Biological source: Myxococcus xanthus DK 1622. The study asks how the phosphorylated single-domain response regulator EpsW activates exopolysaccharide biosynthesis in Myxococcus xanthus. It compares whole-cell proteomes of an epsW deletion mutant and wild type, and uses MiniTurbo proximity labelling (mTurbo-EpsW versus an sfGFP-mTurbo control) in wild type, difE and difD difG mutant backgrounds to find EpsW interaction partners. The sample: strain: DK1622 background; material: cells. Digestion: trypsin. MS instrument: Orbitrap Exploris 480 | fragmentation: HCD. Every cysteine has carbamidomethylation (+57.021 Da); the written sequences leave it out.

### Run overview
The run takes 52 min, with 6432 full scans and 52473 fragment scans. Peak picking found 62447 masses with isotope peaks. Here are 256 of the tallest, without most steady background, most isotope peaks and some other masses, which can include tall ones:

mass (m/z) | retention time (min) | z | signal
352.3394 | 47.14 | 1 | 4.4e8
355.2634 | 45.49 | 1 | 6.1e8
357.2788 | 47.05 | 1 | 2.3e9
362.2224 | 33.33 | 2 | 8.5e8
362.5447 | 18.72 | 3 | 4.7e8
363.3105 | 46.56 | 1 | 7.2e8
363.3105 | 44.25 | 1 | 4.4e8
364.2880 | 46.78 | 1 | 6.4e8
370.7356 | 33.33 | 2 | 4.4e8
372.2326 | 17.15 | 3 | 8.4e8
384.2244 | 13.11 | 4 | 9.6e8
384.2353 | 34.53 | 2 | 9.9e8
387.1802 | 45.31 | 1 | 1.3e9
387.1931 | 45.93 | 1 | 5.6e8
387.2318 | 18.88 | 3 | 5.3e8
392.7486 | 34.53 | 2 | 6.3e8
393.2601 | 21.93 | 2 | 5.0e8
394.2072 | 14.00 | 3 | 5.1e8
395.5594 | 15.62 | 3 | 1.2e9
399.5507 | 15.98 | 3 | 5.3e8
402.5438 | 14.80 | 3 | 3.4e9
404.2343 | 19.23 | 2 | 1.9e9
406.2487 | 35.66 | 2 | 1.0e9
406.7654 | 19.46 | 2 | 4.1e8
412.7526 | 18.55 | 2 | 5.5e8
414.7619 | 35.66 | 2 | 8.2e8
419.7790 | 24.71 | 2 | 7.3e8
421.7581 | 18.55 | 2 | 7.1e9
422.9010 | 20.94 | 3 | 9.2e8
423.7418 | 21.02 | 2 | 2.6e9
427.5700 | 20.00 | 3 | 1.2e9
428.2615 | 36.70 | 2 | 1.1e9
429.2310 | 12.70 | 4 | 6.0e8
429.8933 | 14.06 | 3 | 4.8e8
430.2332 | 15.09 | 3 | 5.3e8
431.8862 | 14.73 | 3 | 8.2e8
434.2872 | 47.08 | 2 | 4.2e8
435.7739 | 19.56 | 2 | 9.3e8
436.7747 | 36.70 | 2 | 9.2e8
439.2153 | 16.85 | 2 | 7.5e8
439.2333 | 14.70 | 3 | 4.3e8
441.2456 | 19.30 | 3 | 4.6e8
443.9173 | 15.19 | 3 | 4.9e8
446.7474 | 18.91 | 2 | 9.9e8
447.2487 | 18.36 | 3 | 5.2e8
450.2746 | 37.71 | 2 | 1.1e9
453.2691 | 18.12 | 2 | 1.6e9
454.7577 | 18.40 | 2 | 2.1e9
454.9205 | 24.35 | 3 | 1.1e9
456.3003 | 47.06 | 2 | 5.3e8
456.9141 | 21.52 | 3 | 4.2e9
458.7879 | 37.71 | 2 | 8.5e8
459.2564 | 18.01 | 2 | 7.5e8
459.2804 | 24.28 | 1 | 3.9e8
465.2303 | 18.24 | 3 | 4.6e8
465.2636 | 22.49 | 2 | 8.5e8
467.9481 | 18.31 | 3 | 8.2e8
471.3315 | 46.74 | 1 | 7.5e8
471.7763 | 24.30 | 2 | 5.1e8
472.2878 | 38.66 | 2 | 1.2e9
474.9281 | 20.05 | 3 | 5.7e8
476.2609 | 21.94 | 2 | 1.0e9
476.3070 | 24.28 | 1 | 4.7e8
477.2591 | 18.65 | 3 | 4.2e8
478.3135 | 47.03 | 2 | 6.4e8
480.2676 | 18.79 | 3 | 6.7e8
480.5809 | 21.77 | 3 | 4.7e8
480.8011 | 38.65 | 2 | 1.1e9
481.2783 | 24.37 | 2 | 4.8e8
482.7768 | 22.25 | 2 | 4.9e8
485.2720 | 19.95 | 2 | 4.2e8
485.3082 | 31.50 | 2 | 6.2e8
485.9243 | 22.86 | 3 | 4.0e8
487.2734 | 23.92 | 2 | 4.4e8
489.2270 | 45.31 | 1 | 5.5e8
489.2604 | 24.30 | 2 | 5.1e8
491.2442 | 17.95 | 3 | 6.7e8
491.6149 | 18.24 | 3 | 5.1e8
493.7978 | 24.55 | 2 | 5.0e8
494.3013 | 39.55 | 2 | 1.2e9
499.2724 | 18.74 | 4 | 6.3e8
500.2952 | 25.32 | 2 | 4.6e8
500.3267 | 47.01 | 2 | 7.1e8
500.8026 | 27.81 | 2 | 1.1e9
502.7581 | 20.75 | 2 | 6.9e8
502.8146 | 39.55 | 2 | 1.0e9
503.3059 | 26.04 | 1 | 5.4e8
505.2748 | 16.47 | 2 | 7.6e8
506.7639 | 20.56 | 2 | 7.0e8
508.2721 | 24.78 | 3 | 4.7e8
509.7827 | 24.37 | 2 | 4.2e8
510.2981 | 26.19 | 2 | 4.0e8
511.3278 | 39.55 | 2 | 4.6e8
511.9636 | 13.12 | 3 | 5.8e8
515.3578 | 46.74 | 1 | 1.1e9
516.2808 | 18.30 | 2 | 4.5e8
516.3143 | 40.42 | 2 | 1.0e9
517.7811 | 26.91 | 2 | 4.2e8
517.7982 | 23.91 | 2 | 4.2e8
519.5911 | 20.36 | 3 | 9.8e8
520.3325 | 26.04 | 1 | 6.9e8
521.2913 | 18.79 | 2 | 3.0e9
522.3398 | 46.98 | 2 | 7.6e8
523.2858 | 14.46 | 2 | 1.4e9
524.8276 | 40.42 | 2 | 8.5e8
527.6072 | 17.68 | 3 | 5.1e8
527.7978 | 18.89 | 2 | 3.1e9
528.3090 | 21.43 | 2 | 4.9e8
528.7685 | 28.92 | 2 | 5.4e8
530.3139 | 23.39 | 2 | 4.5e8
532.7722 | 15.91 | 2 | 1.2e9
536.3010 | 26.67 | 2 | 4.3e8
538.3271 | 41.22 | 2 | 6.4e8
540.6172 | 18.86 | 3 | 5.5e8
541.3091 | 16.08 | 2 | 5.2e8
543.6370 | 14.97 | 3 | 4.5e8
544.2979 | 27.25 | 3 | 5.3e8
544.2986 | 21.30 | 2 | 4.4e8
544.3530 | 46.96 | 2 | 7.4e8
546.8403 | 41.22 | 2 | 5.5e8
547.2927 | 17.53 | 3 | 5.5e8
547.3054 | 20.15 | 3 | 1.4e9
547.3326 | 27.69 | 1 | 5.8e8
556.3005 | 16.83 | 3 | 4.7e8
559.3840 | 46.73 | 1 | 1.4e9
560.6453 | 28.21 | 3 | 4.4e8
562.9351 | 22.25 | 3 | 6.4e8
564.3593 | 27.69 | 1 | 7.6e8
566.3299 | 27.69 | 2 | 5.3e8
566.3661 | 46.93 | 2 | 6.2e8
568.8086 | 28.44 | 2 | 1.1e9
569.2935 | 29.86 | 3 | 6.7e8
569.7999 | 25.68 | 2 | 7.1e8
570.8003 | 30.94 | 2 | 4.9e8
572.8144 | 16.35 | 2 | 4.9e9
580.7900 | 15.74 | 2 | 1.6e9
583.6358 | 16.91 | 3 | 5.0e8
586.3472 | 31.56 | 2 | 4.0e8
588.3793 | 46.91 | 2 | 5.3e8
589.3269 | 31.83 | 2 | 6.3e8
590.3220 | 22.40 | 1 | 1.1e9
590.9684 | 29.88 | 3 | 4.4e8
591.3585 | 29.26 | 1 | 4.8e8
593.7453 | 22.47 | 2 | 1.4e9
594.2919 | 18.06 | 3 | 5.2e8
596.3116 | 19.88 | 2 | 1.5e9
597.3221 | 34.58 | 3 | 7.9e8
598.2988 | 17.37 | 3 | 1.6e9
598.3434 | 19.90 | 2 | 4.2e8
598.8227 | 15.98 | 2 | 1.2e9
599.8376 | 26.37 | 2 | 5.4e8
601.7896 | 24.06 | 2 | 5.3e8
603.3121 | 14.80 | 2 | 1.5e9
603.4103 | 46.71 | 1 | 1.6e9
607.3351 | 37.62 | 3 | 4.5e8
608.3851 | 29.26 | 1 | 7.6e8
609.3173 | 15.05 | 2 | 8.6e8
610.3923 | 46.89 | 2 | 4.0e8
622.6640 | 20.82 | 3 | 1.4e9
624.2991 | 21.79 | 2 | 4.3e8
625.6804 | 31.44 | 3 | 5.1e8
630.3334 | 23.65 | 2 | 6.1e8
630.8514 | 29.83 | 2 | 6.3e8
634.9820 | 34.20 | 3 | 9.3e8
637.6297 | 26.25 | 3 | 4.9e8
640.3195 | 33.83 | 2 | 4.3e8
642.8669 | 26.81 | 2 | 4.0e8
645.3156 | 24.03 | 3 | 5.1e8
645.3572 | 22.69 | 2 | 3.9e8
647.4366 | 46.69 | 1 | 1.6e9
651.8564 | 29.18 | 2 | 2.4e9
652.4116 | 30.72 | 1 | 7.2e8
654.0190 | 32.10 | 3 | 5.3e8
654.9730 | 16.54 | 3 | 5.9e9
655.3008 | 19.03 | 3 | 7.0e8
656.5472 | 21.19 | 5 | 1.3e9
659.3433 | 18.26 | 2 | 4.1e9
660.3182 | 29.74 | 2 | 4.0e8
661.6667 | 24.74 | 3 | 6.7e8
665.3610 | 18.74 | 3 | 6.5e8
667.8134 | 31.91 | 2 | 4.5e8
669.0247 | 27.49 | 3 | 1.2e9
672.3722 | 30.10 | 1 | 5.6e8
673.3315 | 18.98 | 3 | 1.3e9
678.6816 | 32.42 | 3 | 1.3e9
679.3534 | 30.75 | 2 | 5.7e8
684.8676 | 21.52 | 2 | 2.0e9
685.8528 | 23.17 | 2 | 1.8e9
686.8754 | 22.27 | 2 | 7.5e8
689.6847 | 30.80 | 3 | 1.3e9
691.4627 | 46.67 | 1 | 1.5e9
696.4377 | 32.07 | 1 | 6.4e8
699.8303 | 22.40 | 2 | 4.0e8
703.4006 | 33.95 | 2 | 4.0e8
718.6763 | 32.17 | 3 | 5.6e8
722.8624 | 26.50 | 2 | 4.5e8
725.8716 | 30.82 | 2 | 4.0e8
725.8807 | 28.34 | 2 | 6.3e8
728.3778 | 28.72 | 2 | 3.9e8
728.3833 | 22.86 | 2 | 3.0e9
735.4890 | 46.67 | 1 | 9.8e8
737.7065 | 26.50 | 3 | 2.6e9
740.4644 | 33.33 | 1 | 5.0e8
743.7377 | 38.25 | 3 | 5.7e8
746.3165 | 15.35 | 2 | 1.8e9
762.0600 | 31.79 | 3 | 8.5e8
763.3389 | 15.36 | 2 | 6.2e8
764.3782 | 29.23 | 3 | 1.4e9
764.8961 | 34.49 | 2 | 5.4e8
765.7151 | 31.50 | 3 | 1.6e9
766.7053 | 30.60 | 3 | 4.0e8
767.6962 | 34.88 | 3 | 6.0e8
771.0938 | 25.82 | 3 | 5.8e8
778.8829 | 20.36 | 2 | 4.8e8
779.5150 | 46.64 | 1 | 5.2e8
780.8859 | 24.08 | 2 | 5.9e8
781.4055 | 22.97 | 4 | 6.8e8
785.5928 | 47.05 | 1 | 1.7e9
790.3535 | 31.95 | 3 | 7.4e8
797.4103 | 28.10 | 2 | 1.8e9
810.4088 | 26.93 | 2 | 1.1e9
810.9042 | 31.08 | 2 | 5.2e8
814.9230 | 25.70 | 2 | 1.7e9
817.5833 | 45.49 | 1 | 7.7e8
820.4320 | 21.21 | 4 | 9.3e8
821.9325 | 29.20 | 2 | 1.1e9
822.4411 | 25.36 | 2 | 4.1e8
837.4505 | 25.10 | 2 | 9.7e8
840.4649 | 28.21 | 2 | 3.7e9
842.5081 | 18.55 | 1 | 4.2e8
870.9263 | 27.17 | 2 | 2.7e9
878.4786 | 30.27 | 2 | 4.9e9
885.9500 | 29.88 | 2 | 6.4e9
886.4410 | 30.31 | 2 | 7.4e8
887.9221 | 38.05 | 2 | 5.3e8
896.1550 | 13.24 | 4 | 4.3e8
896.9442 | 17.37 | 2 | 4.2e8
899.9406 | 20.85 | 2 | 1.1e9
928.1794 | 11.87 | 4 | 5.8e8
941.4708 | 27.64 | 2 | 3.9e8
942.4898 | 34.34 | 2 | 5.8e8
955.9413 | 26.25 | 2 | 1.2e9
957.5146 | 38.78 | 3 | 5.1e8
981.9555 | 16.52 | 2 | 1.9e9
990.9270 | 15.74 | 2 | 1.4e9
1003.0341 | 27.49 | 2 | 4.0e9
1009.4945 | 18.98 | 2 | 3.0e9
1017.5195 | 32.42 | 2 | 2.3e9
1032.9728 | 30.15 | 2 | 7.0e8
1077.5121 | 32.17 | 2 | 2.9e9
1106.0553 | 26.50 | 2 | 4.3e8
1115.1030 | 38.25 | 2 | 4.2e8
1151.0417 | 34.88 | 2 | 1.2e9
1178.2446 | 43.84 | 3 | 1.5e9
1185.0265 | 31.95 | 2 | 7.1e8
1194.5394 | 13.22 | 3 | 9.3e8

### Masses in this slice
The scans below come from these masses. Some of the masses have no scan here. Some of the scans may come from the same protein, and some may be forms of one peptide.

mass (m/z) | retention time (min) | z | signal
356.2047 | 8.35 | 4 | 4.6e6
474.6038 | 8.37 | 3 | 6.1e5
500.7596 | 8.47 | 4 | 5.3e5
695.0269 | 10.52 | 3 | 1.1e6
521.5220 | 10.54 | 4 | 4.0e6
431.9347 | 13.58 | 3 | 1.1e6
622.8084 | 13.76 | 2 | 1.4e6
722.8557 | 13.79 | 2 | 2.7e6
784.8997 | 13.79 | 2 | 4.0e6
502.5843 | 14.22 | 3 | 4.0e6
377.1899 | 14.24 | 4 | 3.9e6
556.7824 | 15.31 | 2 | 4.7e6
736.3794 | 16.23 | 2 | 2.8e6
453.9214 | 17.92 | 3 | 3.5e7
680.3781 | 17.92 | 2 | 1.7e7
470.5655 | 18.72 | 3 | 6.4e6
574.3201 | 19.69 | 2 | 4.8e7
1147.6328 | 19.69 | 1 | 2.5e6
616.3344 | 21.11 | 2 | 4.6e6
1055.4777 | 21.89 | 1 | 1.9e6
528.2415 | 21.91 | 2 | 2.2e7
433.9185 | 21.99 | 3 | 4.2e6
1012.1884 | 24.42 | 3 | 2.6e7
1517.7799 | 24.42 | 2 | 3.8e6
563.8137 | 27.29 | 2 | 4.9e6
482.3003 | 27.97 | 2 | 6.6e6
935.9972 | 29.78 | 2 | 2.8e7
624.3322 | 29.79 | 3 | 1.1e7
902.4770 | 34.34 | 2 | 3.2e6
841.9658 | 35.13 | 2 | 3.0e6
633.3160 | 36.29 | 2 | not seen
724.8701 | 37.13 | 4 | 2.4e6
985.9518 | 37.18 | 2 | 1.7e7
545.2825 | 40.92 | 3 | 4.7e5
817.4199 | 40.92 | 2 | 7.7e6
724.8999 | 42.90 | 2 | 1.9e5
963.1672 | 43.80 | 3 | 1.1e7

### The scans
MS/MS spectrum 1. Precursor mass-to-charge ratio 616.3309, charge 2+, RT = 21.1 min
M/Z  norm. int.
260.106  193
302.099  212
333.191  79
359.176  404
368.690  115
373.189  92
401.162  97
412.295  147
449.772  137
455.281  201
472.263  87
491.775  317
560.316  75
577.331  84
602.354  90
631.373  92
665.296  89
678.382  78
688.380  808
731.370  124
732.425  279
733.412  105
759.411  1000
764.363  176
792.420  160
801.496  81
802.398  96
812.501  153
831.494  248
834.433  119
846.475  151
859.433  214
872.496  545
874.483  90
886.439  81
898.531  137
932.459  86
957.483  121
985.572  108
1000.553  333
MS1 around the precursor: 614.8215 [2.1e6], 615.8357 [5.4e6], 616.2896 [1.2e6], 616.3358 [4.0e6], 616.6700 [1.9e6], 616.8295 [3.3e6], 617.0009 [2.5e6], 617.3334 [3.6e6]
Interpretation: GDEVVTSGGILGK, 0.90
Ion assignments:
631.373 → y7
732.425 → y8 +T
831.494 → y9 +V
302.099 → b3 +GDE
401.162 → b4 +V
412.295 → y4-18
Further peaks fit a co-eluting peptide: VMQLAAGNLSAR/2 at m/z 615.83, with b3 359.176, y5 560.316, y8 759.411, y9 872.496, y10 1000.553

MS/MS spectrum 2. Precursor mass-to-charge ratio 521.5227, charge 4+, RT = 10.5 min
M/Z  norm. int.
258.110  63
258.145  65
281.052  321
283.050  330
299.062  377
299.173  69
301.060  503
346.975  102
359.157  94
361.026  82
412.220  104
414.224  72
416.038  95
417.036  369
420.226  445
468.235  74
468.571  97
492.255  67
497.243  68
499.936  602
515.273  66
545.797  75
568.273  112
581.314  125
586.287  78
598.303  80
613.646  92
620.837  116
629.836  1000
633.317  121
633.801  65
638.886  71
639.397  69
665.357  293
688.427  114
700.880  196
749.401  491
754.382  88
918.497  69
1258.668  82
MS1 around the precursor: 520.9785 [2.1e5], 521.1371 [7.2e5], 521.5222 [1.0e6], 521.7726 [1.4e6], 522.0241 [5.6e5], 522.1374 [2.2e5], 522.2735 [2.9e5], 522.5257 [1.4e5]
Interpretation: GAVAEGTPAAPATAAGEKKEEK, 0.90
Ion assignments:
918.497 → y8
545.797 → y10(2+) +TA
581.314 → y11(2+) +A
1258.668 → y12 +P
629.836 → y12(2+)
420.226 → y12(3+)
665.357 → y13(2+) +A
700.880 → y14(2+) +A
749.401 → y15(2+) +P
499.936 → y15(3+)
299.173 → b4
586.287 → b7 +EGT
754.382 → b9 +PA
258.145 → y2-18
515.273 → y4-18
620.837 → y12-18(2+)
568.273 → b7-18
258.110 → internal AEG
359.157 → internal AEGT
412.220 → internal PATAA

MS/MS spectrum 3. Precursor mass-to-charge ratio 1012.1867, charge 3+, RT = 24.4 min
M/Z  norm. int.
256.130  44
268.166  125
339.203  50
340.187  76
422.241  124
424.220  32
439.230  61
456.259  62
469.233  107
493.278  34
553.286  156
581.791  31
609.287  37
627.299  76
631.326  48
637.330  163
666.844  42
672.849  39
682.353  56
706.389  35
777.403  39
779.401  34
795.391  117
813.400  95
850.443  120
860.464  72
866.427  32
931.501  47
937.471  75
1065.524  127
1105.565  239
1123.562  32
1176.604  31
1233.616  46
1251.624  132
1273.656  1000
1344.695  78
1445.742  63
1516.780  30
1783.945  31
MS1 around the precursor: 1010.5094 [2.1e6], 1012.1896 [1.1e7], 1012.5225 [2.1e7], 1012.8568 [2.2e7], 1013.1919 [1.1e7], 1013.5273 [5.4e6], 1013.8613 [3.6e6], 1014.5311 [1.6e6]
Interpretation: SVPLEEGTPAAAQPVAATAPAPASPAPEPSPR, 0.90
Ion assignments:
456.259 → y4
682.353 → y6 +PE
850.443 → y8 +PA
937.471 → y9 +S
1105.565 → y11 +PA
553.286 → y11(2+)
1176.604 → y12 +A
1273.656 → y13 +P
637.330 → y13(2+)
1344.695 → y14 +A
672.849 → y14(2+)
1445.742 → y15 +T
1516.780 → y16 +A
1783.945 → y19 +PVA
813.400 → b8
1123.562 → b12
1251.624 → b13 +Q
439.230 → y4-17
795.391 → b8-18
1233.616 → b13-18
256.130 → internal GTP
268.166 → internal PVA
339.203 → internal PVAA
340.187 → internal PLE
424.220 → internal PAPAS
469.233 → internal PLEE
627.299 → internal PLEEGT

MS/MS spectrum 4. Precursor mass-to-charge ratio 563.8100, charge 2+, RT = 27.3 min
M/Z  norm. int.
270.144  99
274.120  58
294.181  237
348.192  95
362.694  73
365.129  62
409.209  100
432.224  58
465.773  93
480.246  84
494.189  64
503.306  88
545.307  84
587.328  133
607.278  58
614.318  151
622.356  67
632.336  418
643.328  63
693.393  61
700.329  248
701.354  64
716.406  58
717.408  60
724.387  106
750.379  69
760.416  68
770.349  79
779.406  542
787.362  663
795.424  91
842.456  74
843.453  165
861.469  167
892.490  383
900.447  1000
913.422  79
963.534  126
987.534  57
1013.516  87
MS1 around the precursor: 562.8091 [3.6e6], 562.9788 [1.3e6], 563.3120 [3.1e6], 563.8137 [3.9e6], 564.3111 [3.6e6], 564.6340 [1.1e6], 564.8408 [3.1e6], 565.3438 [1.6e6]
Interpretation: LIISGYADFK, 0.99
Ion assignments:
294.181 → y2 +FK
409.209 → y3 +D
480.246 → y4 +A
700.329 → y6 +GY
787.362 → y7 +S
900.447 → y8 +I

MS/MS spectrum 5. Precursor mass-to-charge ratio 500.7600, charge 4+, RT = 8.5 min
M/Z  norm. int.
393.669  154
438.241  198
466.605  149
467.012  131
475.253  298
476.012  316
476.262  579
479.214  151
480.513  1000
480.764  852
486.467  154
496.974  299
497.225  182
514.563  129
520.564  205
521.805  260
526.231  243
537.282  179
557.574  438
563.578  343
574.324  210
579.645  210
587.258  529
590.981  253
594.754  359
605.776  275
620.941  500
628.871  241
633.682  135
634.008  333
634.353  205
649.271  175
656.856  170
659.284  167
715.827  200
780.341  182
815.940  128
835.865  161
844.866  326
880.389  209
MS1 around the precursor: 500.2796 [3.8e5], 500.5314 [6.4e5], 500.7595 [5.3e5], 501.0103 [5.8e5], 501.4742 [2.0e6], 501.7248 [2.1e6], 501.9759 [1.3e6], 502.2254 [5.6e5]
Interpretation: unassigned

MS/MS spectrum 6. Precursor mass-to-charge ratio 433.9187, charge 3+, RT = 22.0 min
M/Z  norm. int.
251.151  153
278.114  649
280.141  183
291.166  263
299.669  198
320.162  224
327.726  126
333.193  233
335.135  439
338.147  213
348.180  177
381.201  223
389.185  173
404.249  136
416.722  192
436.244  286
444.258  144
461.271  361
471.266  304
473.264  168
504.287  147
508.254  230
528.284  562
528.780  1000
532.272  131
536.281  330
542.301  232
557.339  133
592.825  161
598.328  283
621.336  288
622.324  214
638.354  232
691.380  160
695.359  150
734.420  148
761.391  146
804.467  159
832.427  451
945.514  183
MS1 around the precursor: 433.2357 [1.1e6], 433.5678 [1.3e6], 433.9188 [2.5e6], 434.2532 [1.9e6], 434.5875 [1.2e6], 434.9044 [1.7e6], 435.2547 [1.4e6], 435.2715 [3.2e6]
Interpretation: LIQLAYHGISGK, 0.99
Ion assignments:
291.166 → y3 +SGK
404.249 → y4 +I
461.271 → y5 +G
598.328 → y6 +H
299.669 → y6(2+)
761.391 → y7 +Y
381.201 → y7(2+)
832.427 → y8 +A
416.722 → y8(2+)
945.514 → y9 +L
473.264 → y9(2+)
528.284 → y10-18(2+)
528.780 → y10-17(2+)

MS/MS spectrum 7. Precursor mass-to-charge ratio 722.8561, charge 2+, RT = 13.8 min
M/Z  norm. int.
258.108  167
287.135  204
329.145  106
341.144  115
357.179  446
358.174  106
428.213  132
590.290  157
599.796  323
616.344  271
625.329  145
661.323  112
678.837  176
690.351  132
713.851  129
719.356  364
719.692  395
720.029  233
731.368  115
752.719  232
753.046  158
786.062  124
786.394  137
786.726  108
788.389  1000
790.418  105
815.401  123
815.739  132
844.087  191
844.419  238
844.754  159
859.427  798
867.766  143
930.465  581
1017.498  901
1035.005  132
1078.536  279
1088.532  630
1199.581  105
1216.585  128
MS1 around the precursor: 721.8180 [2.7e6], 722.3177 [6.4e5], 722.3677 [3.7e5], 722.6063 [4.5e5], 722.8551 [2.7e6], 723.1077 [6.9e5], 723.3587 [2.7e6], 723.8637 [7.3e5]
Interpretation: VEQASAAGDAEQLR, 0.99
Ion assignments:
616.344 → y5
731.368 → y6 +D
788.389 → y7 +G
859.427 → y8 +A
930.465 → y9 +A
1017.498 → y10 +S
1088.532 → y11 +A
1216.585 → y12 +Q
357.179 → b3 +VEQ
428.213 → b4 +A
599.796 → y12-18(2+)
713.851 → parent-18(2+)
258.108 → internal EQ
287.135 → internal QAS
329.145 → internal EQA
358.174 → internal QASA

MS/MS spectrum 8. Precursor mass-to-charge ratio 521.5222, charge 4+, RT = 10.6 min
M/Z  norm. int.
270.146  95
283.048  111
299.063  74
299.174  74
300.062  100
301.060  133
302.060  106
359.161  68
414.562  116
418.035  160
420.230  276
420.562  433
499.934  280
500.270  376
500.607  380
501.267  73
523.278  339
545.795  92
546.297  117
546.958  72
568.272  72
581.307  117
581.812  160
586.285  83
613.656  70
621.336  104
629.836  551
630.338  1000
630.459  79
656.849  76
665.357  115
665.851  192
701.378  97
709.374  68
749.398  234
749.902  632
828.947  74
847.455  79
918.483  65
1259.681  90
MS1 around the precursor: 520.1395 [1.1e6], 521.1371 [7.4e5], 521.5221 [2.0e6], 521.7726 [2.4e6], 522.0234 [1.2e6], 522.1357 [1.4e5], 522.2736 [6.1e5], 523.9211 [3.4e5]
The same precursor as scan 2 and at about the same time. Recurring here: scan 2's y8, y10(2+), y11(2+), y12(2+), y12(3+), y13(2+), y15(2+) and y15(3+).
Interpretation: GAVAEGTPAAPATAAGEKKEEK, 0.90
Ion assignments:
847.455 → y7
918.483 → y8 +A
545.795 → y10(2+) +TA
581.307 → y11(2+) +A
629.836 → y12(2+) +P
420.230 → y12(3+)
665.357 → y13(2+) +A
749.398 → y15(2+) +PA
499.934 → y15(3+)
299.174 → b4
586.285 → b7 +EGT
656.849 → y13-17(2+)
568.272 → b7-18
270.146 → internal TPA
500.270 → y15(3+) iso1
500.607 → y15(3+) iso2
546.297 → y10(2+) iso1
581.812 → y11(2+) iso1

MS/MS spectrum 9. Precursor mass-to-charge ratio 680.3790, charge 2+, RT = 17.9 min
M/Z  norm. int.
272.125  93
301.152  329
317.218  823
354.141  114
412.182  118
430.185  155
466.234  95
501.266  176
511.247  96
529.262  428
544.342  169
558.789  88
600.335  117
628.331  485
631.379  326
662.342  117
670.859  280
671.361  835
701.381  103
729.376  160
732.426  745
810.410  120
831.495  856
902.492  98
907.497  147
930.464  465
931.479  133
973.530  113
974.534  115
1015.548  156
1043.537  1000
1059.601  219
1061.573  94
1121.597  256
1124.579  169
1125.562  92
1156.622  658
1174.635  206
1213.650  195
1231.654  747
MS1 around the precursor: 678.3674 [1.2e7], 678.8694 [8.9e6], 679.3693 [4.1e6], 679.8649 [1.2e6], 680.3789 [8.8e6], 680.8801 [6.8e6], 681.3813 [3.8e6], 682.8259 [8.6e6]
Relative to scan 1, this peptide measures about 128.10 Da heavier. The peaks in common include scan 1's y7, y8 and y9. Shifted by that mass: scan 1's b4 to 529.262 (b5 here).
Interpretation: KGDEVVTSGGILGK, 0.99
Ion assignments:
317.218 → y3 +LGK
544.342 → y6 +GGI
631.379 → y7 +S
732.426 → y8 +T
831.495 → y9 +V
1059.601 → y11 +EV
1174.635 → y12 +D
1231.654 → y13 +G
301.152 → b3 +KGD
529.262 → b5 +EV
628.331 → b6 +V
729.376 → b7 +T
1043.537 → b11
1156.622 → b12 +L
1213.650 → b13 +G
412.182 → b4-18
511.247 → b5-18
501.266 → a5
600.335 → a6
701.381 → a7
1015.548 → a11

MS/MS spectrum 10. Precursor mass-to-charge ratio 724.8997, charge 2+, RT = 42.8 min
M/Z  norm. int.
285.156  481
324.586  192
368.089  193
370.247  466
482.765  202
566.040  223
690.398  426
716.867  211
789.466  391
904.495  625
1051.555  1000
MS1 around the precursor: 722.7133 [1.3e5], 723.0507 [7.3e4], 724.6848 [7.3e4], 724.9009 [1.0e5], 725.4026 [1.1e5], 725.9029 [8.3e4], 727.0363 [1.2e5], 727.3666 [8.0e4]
Interpretation: GAVGIFDVAMTVLR, 0.90
Ion assignments:
690.398 → y6
789.466 → y7 +V
904.495 → y8 +D
1051.555 → y9 +F
285.156 → b4
370.247 → y3-17

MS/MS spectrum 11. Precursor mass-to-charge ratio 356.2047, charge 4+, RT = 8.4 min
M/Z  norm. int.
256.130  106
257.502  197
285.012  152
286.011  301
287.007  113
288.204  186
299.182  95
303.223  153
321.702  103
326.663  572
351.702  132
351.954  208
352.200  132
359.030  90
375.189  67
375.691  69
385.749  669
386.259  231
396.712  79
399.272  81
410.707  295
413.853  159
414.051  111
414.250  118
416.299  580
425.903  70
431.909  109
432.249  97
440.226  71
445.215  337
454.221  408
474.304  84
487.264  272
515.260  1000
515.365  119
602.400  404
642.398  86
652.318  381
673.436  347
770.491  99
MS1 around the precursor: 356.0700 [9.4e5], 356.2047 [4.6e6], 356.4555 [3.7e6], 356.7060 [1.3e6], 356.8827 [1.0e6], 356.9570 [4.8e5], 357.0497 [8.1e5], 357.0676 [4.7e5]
Interpretation: RAASEHPASVLRK, 0.99
Ion assignments:
416.299 → y3 +LRK
515.365 → y4 +V
602.400 → y5 +S
673.436 → y6 +A
770.491 → y7 +P
385.749 → y7(2+)
257.502 → y7(3+)
299.182 → b3 +RAA
515.260 → b5 +SE
652.318 → b6 +H
326.663 → b6(2+)
375.189 → b7(2+) +P
410.707 → b8(2+) +A
454.221 → b9(2+) +S
425.903 → b12(3+) +VLR
399.272 → y3-17
445.215 → b9-18(2+)
487.264 → a5
351.702 → parent-18(4+)
256.130 → internal PAS
351.954 → parent-18(4+) iso1

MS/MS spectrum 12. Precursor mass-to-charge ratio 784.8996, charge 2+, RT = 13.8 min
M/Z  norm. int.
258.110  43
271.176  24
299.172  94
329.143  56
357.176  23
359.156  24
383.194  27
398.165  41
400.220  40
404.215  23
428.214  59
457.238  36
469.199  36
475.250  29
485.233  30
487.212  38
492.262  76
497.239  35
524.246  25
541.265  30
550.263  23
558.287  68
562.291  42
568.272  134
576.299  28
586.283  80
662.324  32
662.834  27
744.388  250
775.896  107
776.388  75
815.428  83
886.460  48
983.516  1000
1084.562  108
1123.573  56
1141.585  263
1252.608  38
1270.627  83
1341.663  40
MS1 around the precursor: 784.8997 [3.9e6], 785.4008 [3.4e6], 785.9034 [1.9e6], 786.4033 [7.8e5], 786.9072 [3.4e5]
Relative to scan 8, the neutral mass is about 514.28 Da lighter. Shared peaks include scan 8's b4 and b7. Moved by the same mass, divided by the ion's charge: scan 8's y8 to 404.215 (y4 here), y15(2+) to 492.262 (y11(2+) here).
Interpretation: GAVAEGTPAAPATAAGEK, 0.99
Ion assignments:
404.215 → y4
475.250 → y5 +A
576.299 → y6 +T
744.388 → y8 +PA
815.428 → y9 +A
886.460 → y10 +A
983.516 → y11 +P
492.262 → y11(2+)
1084.562 → y12 +T
1141.585 → y13 +G
1270.627 → y14 +E
1341.663 → y15 +A
299.172 → b4
428.214 → b5 +E
485.233 → b6 +G
586.283 → b7 +T
457.238 → y5-18
558.287 → y6-18
1123.573 → y13-18
562.291 → y13-18(2+)
1252.608 → y14-18
662.324 → y15-18(2+)
568.272 → b7-18
271.176 → a4
400.220 → a5
775.896 → parent-18(2+)
776.388 → parent-17(2+)
258.110 → internal AEG
329.143 → internal AAGE
357.176 → internal VAEG
359.156 → internal AEGT

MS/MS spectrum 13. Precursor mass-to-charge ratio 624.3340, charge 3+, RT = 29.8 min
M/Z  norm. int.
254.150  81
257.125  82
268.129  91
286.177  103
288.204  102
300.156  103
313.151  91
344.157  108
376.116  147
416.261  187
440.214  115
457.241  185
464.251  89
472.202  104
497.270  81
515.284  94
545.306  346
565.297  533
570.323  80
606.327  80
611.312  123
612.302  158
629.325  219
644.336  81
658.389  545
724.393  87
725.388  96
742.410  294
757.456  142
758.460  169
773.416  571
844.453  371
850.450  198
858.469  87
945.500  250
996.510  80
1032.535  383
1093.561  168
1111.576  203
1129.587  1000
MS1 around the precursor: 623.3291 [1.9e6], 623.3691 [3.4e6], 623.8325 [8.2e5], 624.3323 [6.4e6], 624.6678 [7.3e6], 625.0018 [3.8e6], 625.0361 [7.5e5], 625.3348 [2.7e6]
Interpretation: TALSAANLPSTADLEQLR, 0.99
Ion assignments:
288.204 → y2 +LR
416.261 → y3 +Q
545.306 → y4 +E
658.389 → y5 +L
773.416 → y6 +D
844.453 → y7 +A
945.500 → y8 +T
1032.535 → y9 +S
1129.587 → y10 +P
565.297 → y10(2+)
286.177 → b3 +TAL
515.284 → b6 +SAA
629.325 → b7 +N
742.410 → b8 +L
464.251 → y8-18(2+)
1111.576 → y10-18
497.270 → b6-18
611.312 → b7-18
612.302 → b7-17
724.393 → b8-18
725.388 → b8-17
257.125 → internal AAN
300.156 → internal ADL
344.157 → internal SAAN
472.202 → internal PSTAD

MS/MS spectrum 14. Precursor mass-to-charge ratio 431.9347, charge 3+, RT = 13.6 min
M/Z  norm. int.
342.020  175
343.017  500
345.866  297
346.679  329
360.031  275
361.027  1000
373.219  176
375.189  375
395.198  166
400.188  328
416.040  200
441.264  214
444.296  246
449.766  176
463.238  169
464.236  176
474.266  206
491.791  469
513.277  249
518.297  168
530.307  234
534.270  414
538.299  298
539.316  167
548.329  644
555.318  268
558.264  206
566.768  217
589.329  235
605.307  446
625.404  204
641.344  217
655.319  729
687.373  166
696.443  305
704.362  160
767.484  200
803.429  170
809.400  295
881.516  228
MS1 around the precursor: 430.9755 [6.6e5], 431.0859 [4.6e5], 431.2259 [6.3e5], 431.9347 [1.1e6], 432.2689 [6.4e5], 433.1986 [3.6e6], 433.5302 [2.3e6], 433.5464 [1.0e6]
Interpretation: VVITNAAGKPVPK, 0.99
Ion assignments:
625.404 → y6
696.443 → y7 +A
767.484 → y8 +A
881.516 → y9 +N
441.264 → y9(2+)
491.791 → y10(2+) +T
548.329 → y11(2+) +I
539.316 → y11-18(2+)

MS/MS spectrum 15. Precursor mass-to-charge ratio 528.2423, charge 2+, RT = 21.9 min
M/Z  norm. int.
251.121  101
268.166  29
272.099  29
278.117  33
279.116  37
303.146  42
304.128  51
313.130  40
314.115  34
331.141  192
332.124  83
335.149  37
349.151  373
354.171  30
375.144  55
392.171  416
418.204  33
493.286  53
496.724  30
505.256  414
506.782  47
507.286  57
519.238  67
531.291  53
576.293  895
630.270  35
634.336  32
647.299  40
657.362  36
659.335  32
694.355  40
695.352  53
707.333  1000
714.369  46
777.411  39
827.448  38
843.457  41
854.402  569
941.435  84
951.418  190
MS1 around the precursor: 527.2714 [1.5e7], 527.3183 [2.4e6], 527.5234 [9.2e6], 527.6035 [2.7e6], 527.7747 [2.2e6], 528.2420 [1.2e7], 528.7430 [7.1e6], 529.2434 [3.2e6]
Interpretation: NSFMALGCR, 0.99
Ion assignments:
335.149 → y2 +CR
392.171 → y3 +G
505.256 → y4 +L
576.293 → y5 +A
707.333 → y6 +M
354.171 → y6(2+)
854.402 → y7 +F
941.435 → y8 +S
349.151 → b3 +NSF
375.144 → y3-17
331.141 → b3-18
332.124 → b3-17
519.238 → parent-18(2+)
251.121 → internal FM-28
279.116 → internal FM

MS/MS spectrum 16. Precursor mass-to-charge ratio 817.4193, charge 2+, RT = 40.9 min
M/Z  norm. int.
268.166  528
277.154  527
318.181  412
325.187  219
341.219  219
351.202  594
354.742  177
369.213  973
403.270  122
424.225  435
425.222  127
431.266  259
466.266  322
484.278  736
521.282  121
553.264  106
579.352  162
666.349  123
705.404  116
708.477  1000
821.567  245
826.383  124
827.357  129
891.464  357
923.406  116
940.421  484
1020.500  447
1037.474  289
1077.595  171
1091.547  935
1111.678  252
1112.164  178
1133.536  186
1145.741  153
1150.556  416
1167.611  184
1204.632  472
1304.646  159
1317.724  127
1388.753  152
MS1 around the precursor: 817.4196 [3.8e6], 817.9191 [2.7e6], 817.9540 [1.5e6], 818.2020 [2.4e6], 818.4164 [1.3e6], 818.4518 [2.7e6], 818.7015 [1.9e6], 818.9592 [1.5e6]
Interpretation: IYFIECNPLPGLTP, 0.99
Ion assignments:
484.278 → y5
277.154 → b2 +IY
424.225 → b3 +F
666.349 → b5 +IE
826.383 → b6 +C
940.421 → b7 +N
1037.474 → b8 +P
1150.556 → b9 +L
1304.646 → b11 +PG
369.213 → y4-18
466.266 → y5-18
579.352 → y6-18
923.406 → b7-17
1133.536 → b9-17
268.166 → internal LPG
325.187 → internal NPL
553.264 → internal YFIE

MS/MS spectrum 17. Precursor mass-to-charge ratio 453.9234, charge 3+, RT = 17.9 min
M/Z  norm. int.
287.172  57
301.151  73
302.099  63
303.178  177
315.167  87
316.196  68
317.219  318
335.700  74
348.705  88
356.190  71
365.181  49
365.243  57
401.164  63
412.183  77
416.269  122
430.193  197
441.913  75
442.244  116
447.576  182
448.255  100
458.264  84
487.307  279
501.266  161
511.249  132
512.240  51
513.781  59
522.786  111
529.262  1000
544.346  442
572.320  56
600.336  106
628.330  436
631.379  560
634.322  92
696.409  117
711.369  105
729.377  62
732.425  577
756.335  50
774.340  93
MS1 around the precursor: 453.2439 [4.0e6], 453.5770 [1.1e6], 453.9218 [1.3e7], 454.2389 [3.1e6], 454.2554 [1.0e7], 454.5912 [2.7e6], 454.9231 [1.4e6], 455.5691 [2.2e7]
Same neutral mass as scan 9, at another charge and at about the same time. The peaks in common include that scan's b3, b5, b6, b7, y3, y6, y7 and y8.
Interpretation: KGDEVVTSGGILGK, 0.90
Ion assignments:
317.219 → y3 +LGK
544.346 → y6 +GGI
631.379 → y7 +S
316.196 → y7(2+)
732.425 → y8 +T
301.151 → b3 +KGD
430.193 → b4 +E
529.262 → b5 +V
628.330 → b6 +V
729.377 → b7 +T
412.183 → b4-18
511.249 → b5-18
512.240 → b5-17
711.369 → b7-18
356.190 → b7-18(2+)
501.266 → a5
600.336 → a6
302.099 → internal GDE
315.167 → internal SGGI
401.164 → internal GDEV

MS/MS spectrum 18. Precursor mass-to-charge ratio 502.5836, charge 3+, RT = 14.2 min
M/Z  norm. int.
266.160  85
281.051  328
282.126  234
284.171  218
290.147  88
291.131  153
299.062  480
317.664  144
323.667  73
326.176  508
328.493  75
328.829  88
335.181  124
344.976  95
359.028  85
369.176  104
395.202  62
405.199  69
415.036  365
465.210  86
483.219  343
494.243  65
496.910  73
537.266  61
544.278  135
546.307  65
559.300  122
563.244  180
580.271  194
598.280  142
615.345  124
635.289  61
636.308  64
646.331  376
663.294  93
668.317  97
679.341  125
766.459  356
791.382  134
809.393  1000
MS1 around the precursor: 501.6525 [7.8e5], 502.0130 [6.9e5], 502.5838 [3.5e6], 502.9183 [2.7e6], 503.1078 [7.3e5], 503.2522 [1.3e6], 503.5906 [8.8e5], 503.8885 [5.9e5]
Interpretation: EEKNPVYSFQHK, 0.90
Ion assignments:
284.171 → y2 +HK
559.300 → y4 +FQ
646.331 → y5 +S
323.667 → y5(2+)
809.393 → y6 +Y
405.199 → y6(2+)
598.280 → b5
266.160 → y2-18
395.202 → y3-17
791.382 → y6-18
369.176 → b3-18
483.219 → b4-18
580.271 → b5-18
291.131 → b5-17(2+)
679.341 → b6-18
496.910 → parent-17(3+)

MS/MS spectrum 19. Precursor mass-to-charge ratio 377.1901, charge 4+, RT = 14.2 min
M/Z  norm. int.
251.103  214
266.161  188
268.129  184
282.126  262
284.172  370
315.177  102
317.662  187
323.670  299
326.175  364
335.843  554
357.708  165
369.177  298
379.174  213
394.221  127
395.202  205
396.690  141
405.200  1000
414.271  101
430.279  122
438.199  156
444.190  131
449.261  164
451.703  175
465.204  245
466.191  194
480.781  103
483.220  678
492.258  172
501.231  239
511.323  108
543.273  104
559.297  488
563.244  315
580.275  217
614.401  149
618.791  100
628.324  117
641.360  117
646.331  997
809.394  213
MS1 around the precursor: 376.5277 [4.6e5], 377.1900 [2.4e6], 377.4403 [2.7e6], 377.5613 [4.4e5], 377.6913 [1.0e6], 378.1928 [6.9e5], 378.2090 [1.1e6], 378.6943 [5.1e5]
The same neutral mass as scan 18, in a different charge state and at about the same time. Recurring here: that scan's y2, y4, y5, y5(2+), y6 and y6(2+).
Interpretation: EEKNPVYSFQHK, 0.90
Ion assignments:
284.172 → y2 +HK
559.297 → y4 +FQ
646.331 → y5 +S
323.670 → y5(2+)
809.394 → y6 +Y
405.200 → y6(2+)
335.843 → y8(3+) +PV
501.231 → b4
266.161 → y2-18
394.221 → y3-18
395.202 → y3-17
628.324 → y5-18
396.690 → y6-17(2+)
369.177 → b3-18
483.220 → b4-18
580.275 → b5-18
251.103 → internal YS

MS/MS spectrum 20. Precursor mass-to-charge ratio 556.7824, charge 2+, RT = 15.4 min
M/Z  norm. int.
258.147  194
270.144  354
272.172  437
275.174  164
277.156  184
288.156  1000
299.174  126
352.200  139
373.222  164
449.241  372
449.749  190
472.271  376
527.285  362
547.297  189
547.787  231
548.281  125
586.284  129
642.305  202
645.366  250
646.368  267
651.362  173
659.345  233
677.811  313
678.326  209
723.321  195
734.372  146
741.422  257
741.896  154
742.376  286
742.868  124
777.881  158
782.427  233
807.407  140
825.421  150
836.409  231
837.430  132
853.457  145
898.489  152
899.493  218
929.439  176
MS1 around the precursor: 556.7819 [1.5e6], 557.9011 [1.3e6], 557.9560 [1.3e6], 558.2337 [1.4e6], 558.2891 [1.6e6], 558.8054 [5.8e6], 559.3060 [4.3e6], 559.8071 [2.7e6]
Relative to scan 12, the neutral mass is about 456.23 Da lighter. Shared peaks include that scan's b4 and b7. Moved by the same mass: scan 12's y8 to 288.156 (y3 here), y11 to 527.285 (y6 here).
Interpretation: GAVAEGTPAAPAT, 0.60
Ion assignments:
288.156 → y3 +PAT
527.285 → y6 +PAA
299.174 → b4
586.284 → b7 +EGT
825.421 → b10 +PAA
270.144 → y3-18
807.407 → b10-18
547.787 → parent-18(2+)

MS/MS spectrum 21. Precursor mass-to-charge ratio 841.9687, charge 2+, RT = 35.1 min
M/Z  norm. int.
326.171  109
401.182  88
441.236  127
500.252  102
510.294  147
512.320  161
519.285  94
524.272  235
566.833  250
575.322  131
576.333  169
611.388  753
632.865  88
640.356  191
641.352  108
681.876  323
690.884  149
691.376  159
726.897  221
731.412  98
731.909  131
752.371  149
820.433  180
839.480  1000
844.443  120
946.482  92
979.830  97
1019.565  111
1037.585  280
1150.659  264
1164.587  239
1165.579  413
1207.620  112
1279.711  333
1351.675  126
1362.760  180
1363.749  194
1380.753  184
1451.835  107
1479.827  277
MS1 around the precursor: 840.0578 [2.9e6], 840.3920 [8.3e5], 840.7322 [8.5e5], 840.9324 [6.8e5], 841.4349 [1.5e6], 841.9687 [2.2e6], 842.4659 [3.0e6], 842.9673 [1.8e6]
Interpretation: LRLEVPMPTLETVNA, 0.90
Ion assignments:
844.443 → y8
512.320 → b4
611.388 → b5 +V
839.480 → b7 +PM
1037.585 → b9 +PT
1150.659 → b10 +L
1279.711 → b11 +E
640.356 → b11(2+)
1380.753 → b12 +T
690.884 → b12(2+)
1479.827 → b13 +V
1019.565 → b9-18
510.294 → b9-18(2+)
566.833 → b10-18(2+)
1362.760 → b12-18
1363.749 → b12-17
681.876 → b12-18(2+)
731.412 → b13-18(2+)
731.909 → b13-17(2+)
1451.835 → a13
326.171 → internal EVP
441.236 → internal PTLE
641.352 → internal PTLETV

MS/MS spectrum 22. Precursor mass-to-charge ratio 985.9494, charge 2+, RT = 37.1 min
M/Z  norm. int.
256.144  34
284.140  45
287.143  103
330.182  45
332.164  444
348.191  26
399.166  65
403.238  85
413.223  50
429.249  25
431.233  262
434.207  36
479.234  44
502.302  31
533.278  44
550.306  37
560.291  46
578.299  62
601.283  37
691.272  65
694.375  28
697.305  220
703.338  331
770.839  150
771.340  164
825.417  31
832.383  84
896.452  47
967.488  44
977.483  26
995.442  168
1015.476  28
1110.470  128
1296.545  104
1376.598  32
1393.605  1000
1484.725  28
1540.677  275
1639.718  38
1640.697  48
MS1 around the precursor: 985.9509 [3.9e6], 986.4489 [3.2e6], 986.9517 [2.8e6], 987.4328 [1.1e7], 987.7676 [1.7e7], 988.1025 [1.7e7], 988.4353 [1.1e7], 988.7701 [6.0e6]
Interpretation: unassigned

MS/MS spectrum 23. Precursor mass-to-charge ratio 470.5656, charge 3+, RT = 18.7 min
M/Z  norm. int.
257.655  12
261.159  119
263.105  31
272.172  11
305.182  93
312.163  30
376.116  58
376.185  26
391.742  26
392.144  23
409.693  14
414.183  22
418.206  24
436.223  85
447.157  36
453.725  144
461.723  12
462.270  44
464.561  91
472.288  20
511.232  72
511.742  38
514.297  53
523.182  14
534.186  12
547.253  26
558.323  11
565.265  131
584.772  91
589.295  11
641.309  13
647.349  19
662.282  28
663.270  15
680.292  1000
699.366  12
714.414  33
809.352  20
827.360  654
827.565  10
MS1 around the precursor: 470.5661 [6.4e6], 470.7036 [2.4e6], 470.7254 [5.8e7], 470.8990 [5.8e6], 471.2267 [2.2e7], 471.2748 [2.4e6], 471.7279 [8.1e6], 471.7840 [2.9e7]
Interpretation: QLFDAPDRYER, 0.99
Ion assignments:
312.163 → y4(2+)
418.206 → y6(2+) +PD
453.725 → y7(2+) +A
511.232 → y8(2+) +D
584.772 → y9(2+) +F
641.309 → y10(2+) +L
409.693 → y6-17(2+)
464.561 → parent-18(3+)
Further peaks fit a co-eluting peptide: LFDEMASK/2 at m/z 470.73, with b2 261.159, y3 305.182, b3 376.185, y4 436.223, y5 565.265, y6 680.292, y7 827.360

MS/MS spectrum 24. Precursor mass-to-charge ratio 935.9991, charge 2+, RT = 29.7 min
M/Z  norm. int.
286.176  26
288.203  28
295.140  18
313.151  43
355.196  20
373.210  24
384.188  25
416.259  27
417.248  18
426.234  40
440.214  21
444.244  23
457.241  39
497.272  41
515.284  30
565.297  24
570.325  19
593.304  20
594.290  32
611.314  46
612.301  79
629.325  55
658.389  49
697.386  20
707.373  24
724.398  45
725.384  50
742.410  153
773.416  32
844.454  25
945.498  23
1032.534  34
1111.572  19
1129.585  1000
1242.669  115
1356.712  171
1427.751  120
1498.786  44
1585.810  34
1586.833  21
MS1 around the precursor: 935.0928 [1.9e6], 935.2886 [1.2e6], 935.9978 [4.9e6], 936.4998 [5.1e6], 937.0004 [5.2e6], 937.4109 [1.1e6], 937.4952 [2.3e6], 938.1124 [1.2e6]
Same neutral mass as scan 13, at another charge and at about the same time. The peaks in common include that scan's y3, y5, y6, y7, y8, y9, y10 and y10(2+).
Interpretation: TALSAANLPSTADLEQLR, 0.99
Ion assignments:
288.203 → y2 +LR
416.259 → y3 +Q
658.389 → y5 +LE
773.416 → y6 +D
844.454 → y7 +A
945.498 → y8 +T
1032.534 → y9 +S
1129.585 → y10 +P
565.297 → y10(2+)
1242.669 → y11 +L
1356.712 → y12 +N
1427.751 → y13 +A
1498.786 → y14 +A
1585.810 → y15 +S
286.176 → b3 +TAL
373.210 → b4 +S
444.244 → b5 +A
515.284 → b6 +A
629.325 → b7 +N
742.410 → b8 +L
1111.572 → y10-18
355.196 → b4-18
426.234 → b5-18
497.272 → b6-18
611.314 → b7-18
612.301 → b7-17
724.398 → b8-18
725.384 → b8-17

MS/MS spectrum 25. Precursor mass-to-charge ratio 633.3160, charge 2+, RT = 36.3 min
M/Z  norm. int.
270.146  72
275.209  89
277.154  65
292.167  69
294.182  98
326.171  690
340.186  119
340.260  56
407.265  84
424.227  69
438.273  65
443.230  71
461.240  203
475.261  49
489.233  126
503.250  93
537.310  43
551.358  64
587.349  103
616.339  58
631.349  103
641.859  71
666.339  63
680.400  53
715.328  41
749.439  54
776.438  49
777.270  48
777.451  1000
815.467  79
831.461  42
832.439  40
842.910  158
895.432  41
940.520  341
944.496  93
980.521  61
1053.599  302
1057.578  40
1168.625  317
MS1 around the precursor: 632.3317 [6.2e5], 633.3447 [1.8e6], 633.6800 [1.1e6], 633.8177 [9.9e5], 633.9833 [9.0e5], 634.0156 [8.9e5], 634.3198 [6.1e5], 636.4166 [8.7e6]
Relative to scan 16, this peptide measures about 368.21 Da lighter. Shared peaks include scan 16's b2, b3 and b5.
Interpretation: IYFIECNPLP, 0.60
Ion assignments:
277.154 → b2 +IY
424.227 → b3 +F
537.310 → b4 +I
666.339 → b5 +E

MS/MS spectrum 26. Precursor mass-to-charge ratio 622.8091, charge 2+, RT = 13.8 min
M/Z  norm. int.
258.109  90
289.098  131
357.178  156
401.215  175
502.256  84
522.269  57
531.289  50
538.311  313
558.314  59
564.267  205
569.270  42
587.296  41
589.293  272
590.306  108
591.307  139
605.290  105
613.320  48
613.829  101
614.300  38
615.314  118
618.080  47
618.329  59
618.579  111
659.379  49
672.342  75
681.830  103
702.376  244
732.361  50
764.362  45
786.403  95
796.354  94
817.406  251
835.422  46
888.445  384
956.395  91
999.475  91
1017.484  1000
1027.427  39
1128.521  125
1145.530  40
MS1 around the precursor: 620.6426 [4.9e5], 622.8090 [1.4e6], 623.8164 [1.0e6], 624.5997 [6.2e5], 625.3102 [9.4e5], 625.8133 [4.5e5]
Interpretation: VQEADLSTPER, 0.99
Ion assignments:
401.215 → y3 +PER
502.256 → y4 +T
589.293 → y5 +S
702.376 → y6 +L
817.406 → y7 +D
888.445 → y8 +A
1017.484 → y9 +E
1145.530 → y10 +Q
357.178 → b3 +VQE
999.475 → y9-18
1128.521 → y10-17
564.267 → y10-18(2+)
614.300 → parent-17(2+)
258.109 → internal QE

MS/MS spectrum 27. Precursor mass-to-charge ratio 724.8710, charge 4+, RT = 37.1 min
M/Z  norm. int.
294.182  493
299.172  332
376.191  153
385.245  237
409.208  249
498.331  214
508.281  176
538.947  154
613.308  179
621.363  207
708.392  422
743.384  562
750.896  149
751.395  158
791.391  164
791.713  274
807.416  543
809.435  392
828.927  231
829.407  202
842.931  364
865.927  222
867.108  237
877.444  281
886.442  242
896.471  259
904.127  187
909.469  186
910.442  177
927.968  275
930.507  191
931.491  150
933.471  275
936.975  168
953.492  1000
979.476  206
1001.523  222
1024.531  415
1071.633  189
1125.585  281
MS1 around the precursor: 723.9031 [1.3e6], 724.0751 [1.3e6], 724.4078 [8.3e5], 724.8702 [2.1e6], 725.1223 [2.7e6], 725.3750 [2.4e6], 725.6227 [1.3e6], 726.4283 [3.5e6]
Interpretation: unidentified

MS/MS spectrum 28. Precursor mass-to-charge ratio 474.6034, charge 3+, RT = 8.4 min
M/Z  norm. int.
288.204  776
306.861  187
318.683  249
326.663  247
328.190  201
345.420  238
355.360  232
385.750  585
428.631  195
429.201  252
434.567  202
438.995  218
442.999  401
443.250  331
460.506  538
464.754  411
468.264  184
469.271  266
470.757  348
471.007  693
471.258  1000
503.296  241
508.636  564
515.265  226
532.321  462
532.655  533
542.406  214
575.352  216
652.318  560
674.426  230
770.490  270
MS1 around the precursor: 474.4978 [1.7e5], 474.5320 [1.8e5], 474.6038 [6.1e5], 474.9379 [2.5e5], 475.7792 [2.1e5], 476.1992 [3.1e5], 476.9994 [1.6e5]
Same neutral mass as scan 11, at another charge and at about the same time. Shared peaks include scan 11's b6, b6(2+), y7 and y7(2+).
Interpretation: RAASEHPASVLRK, 0.60
Ion assignments:
770.490 → y7
385.750 → y7(2+)
652.318 → b6
326.663 → b6(2+)

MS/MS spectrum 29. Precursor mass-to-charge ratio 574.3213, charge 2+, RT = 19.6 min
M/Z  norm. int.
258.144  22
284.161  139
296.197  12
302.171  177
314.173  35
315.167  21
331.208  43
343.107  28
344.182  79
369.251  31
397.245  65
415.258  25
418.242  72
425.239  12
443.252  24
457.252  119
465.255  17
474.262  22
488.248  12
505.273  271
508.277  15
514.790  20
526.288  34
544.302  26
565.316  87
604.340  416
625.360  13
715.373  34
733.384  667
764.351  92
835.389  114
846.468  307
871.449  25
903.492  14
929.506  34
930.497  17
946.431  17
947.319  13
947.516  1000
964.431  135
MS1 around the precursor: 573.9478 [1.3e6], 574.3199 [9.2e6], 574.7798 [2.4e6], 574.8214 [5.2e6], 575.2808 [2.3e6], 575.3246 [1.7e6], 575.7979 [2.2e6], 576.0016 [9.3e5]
Interpretation: TVTLEVSSGVR, 0.99
Ion assignments:
331.208 → y3 +GVR
418.242 → y4 +S
505.273 → y5 +S
604.340 → y6 +V
733.384 → y7 +E
846.468 → y8 +L
947.516 → y9 +T
474.262 → y9(2+)
302.171 → b3 +TVT
415.258 → b4 +L
544.302 → b5 +E
488.248 → y5-17
715.373 → y7-18
929.506 → y9-18
930.497 → y9-17
465.255 → y9-18(2+)
514.790 → y10-18(2+)
284.161 → b3-18
397.245 → b4-18
526.288 → b5-18
625.360 → b6-18
565.316 → parent-18(2+)
344.182 → internal TLE
443.252 → internal VTLE

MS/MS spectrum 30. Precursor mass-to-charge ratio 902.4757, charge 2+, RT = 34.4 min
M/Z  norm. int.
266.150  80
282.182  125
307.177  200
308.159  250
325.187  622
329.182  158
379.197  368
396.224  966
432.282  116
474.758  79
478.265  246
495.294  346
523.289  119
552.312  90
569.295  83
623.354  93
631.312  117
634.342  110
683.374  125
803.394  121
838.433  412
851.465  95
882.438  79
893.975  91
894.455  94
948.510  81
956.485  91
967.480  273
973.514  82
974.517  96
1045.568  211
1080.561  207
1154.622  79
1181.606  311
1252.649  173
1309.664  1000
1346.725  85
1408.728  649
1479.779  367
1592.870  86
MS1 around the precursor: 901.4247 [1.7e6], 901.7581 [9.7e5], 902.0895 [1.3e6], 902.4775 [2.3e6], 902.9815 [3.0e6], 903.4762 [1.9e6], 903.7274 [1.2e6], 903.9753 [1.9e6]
Interpretation: unknown

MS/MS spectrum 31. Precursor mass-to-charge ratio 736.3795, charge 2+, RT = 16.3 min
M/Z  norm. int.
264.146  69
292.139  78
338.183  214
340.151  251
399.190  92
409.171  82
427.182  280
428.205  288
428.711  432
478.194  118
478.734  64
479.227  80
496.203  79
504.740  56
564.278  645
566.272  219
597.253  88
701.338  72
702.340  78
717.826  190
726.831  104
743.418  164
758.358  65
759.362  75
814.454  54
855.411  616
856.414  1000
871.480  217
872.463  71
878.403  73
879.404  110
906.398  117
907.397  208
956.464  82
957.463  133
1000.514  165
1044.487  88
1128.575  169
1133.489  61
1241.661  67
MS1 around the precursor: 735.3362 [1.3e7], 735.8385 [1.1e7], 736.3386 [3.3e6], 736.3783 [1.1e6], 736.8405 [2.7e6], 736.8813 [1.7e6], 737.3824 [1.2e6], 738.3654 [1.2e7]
Interpretation: TELGAEGAGANQVVR, 0.90
Ion assignments:
743.418 → y7
814.454 → y8 +A
871.480 → y9 +G
1000.514 → y10 +E
1128.575 → y12 +GA
1241.661 → y13 +L

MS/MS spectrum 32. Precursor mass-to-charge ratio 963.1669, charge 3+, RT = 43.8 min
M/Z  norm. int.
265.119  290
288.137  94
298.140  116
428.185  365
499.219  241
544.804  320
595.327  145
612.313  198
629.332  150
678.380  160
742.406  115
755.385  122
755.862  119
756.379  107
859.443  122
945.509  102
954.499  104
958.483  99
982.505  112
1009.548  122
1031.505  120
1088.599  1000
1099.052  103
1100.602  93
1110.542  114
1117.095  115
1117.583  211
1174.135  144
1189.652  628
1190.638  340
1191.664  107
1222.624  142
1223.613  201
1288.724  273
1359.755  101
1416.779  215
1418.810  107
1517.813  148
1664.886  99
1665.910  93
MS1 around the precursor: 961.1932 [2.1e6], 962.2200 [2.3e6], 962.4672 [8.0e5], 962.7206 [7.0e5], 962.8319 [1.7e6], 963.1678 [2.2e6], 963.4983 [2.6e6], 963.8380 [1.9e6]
Interpretation: TYYAPNNATLIFTGAVTPAEIFALAEK at M+1, 0.50; TYYAPN[Deamidated]NATLIFTGAVTPAEIFALAEK, 0.20; TYYAPNN[Deamidated]ATLIFTGAVTPAEIFALAEK, 0.15
Ion assignments, assuming the first:
678.380 → y6
1088.599 → y10
544.804 → y10(2+)
1189.652 → y11 +T
595.327 → y11(2+)
1288.724 → y12 +V
1359.755 → y13 +A
1416.779 → y14 +G
1517.813 → y15 +T
1664.886 → y16 +F
265.119 → b2 +TY
428.185 → b3 +Y
499.219 → b4 +A
1222.624 → b11
298.140 → internal PAE
629.332 → internal PAEIFA

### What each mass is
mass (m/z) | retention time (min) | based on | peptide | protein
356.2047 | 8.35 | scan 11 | RAASEHPASVLRK | D-alanine-D-alanine ligase family protein (Q1D4Z8)
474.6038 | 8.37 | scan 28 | RAASEHPASVLRK (uncertain) | D-alanine-D-alanine ligase family protein (Q1D4Z8), if the peptide is right
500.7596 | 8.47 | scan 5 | no label | -
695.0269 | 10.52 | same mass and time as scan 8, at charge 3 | GAVAEGTPAAPATAAGEKKEEK | yajC
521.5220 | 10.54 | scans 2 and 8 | GAVAEGTPAAPATAAGEKKEEK | yajC
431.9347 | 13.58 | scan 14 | VVITNAAGKPVPK | Uncharacterized protein (A0A7Y4MUW5)
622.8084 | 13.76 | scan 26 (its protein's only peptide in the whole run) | VQEADLSTPER | Sodium ABC transporter, permease protein (Q1CXD0) (rests on one peptide)
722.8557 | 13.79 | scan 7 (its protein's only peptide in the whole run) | VEQASAAGDAEQLR | lepB (rests on one peptide)
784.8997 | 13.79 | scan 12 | GAVAEGTPAAPATAAGEK | yajC
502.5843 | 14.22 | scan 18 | EEKNPVYSFQHK | D-alanine-D-alanine ligase family protein (Q1D4Z8)
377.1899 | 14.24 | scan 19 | EEKNPVYSFQHK | D-alanine-D-alanine ligase family protein (Q1D4Z8)
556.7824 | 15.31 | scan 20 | GAVAEGTPAAPAT (uncertain) | yajC, if the peptide is right
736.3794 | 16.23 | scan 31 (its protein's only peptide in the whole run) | TELGAEGAGANQVVR | Uncharacterized protein (Q1D142) (rests on one peptide)
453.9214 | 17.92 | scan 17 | KGDEVVTSGGILGK | yajC
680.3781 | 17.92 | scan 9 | KGDEVVTSGGILGK | yajC
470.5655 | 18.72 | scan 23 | QLFDAPDRYER | Peptidase, M16 (Pitrilysin) family (Q1DE69)
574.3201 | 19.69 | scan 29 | TVTLEVSSGVR | yajC
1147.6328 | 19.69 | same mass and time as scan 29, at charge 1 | TVTLEVSSGVR | yajC
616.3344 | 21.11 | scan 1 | GDEVVTSGGILGK | yajC
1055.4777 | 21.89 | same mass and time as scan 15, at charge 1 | NSFMALGCR | D-alanine-D-alanine ligase family protein (Q1D4Z8)
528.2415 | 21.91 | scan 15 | NSFMALGCR | D-alanine-D-alanine ligase family protein (Q1D4Z8)
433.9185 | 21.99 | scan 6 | LIQLAYHGISGK | Peptidase, M16 (Pitrilysin) family (Q1DE69)
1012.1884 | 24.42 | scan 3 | SVPLEEGTPAAAQPVAATAPAPASPAPEPSPR | D-alanine-D-alanine ligase family protein (Q1D4Z8)
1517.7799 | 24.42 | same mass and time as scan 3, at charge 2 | SVPLEEGTPAAAQPVAATAPAPASPAPEPSPR | D-alanine-D-alanine ligase family protein (Q1D4Z8)
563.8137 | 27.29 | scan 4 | LIISGYADFK | Response regulator (Q1D125)
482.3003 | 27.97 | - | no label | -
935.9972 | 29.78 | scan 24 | TALSAANLPSTADLEQLR | Uncharacterized protein (Q1D070)
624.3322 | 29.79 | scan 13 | TALSAANLPSTADLEQLR | Uncharacterized protein (Q1D070)
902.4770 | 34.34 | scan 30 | no label | -
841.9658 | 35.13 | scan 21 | LRLEVPMPTLETVNA | Response regulator (Q1D125)
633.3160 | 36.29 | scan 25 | IYFIECNPLP (uncertain) | D-alanine-D-alanine ligase family protein (Q1D4Z8), if the peptide is right
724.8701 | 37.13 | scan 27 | no label | -
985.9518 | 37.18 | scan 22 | no label | -
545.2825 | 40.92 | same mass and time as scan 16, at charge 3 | IYFIECNPLPGLTP | D-alanine-D-alanine ligase family protein (Q1D4Z8)
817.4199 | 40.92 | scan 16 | IYFIECNPLPGLTP | D-alanine-D-alanine ligase family protein (Q1D4Z8)
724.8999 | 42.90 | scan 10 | GAVGIFDVAMTVLR | Uncharacterized protein (A0A7Y4MUW5)
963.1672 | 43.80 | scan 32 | TYYAPNNATLIFTGAVTPAEIFALAEK at M+1 (uncertain) | Peptidase, M16 (Pitrilysin) family (Q1DE69)

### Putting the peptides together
- Scans 1, 2, 8, 9, 12, 17 and 29: 5 peptides of Sec translocon accessory complex subunit YajC (yajC, Q1D3B5). These scans cover residues 54-67, 75-85 and 97-118 of its 118 residues. Scan 20 may belong here too.
- Scans 3, 11, 15, 16, 18 and 19: 5 peptides of D-alanine-D-alanine ligase family protein (MXAN_4097, Q1D4Z8). These scans cover residues 566-577, 606-614, 629-642 and 680-724 of its 729 residues. Scans 25 and 28 may belong here too.
- Scans 4 and 21: 2 peptides of Response regulator (MXAN_5505, Q1D125). These scans cover residues 79-88 and 209-223 of its 231 residues.
- Scans 6, 23 and 32: 3 peptides of Peptidase, M16 (Pitrilysin) family (MXAN_0791, Q1DE69). These scans cover residues 236-262, 299-310 and 432-442 of its 484 residues.
- Scans 10 and 14: 2 peptides of Uncharacterized protein (HNV28_33125, A0A7Y4MUW5). These scans cover residues 138-150 and 221-234 of its 303 residues.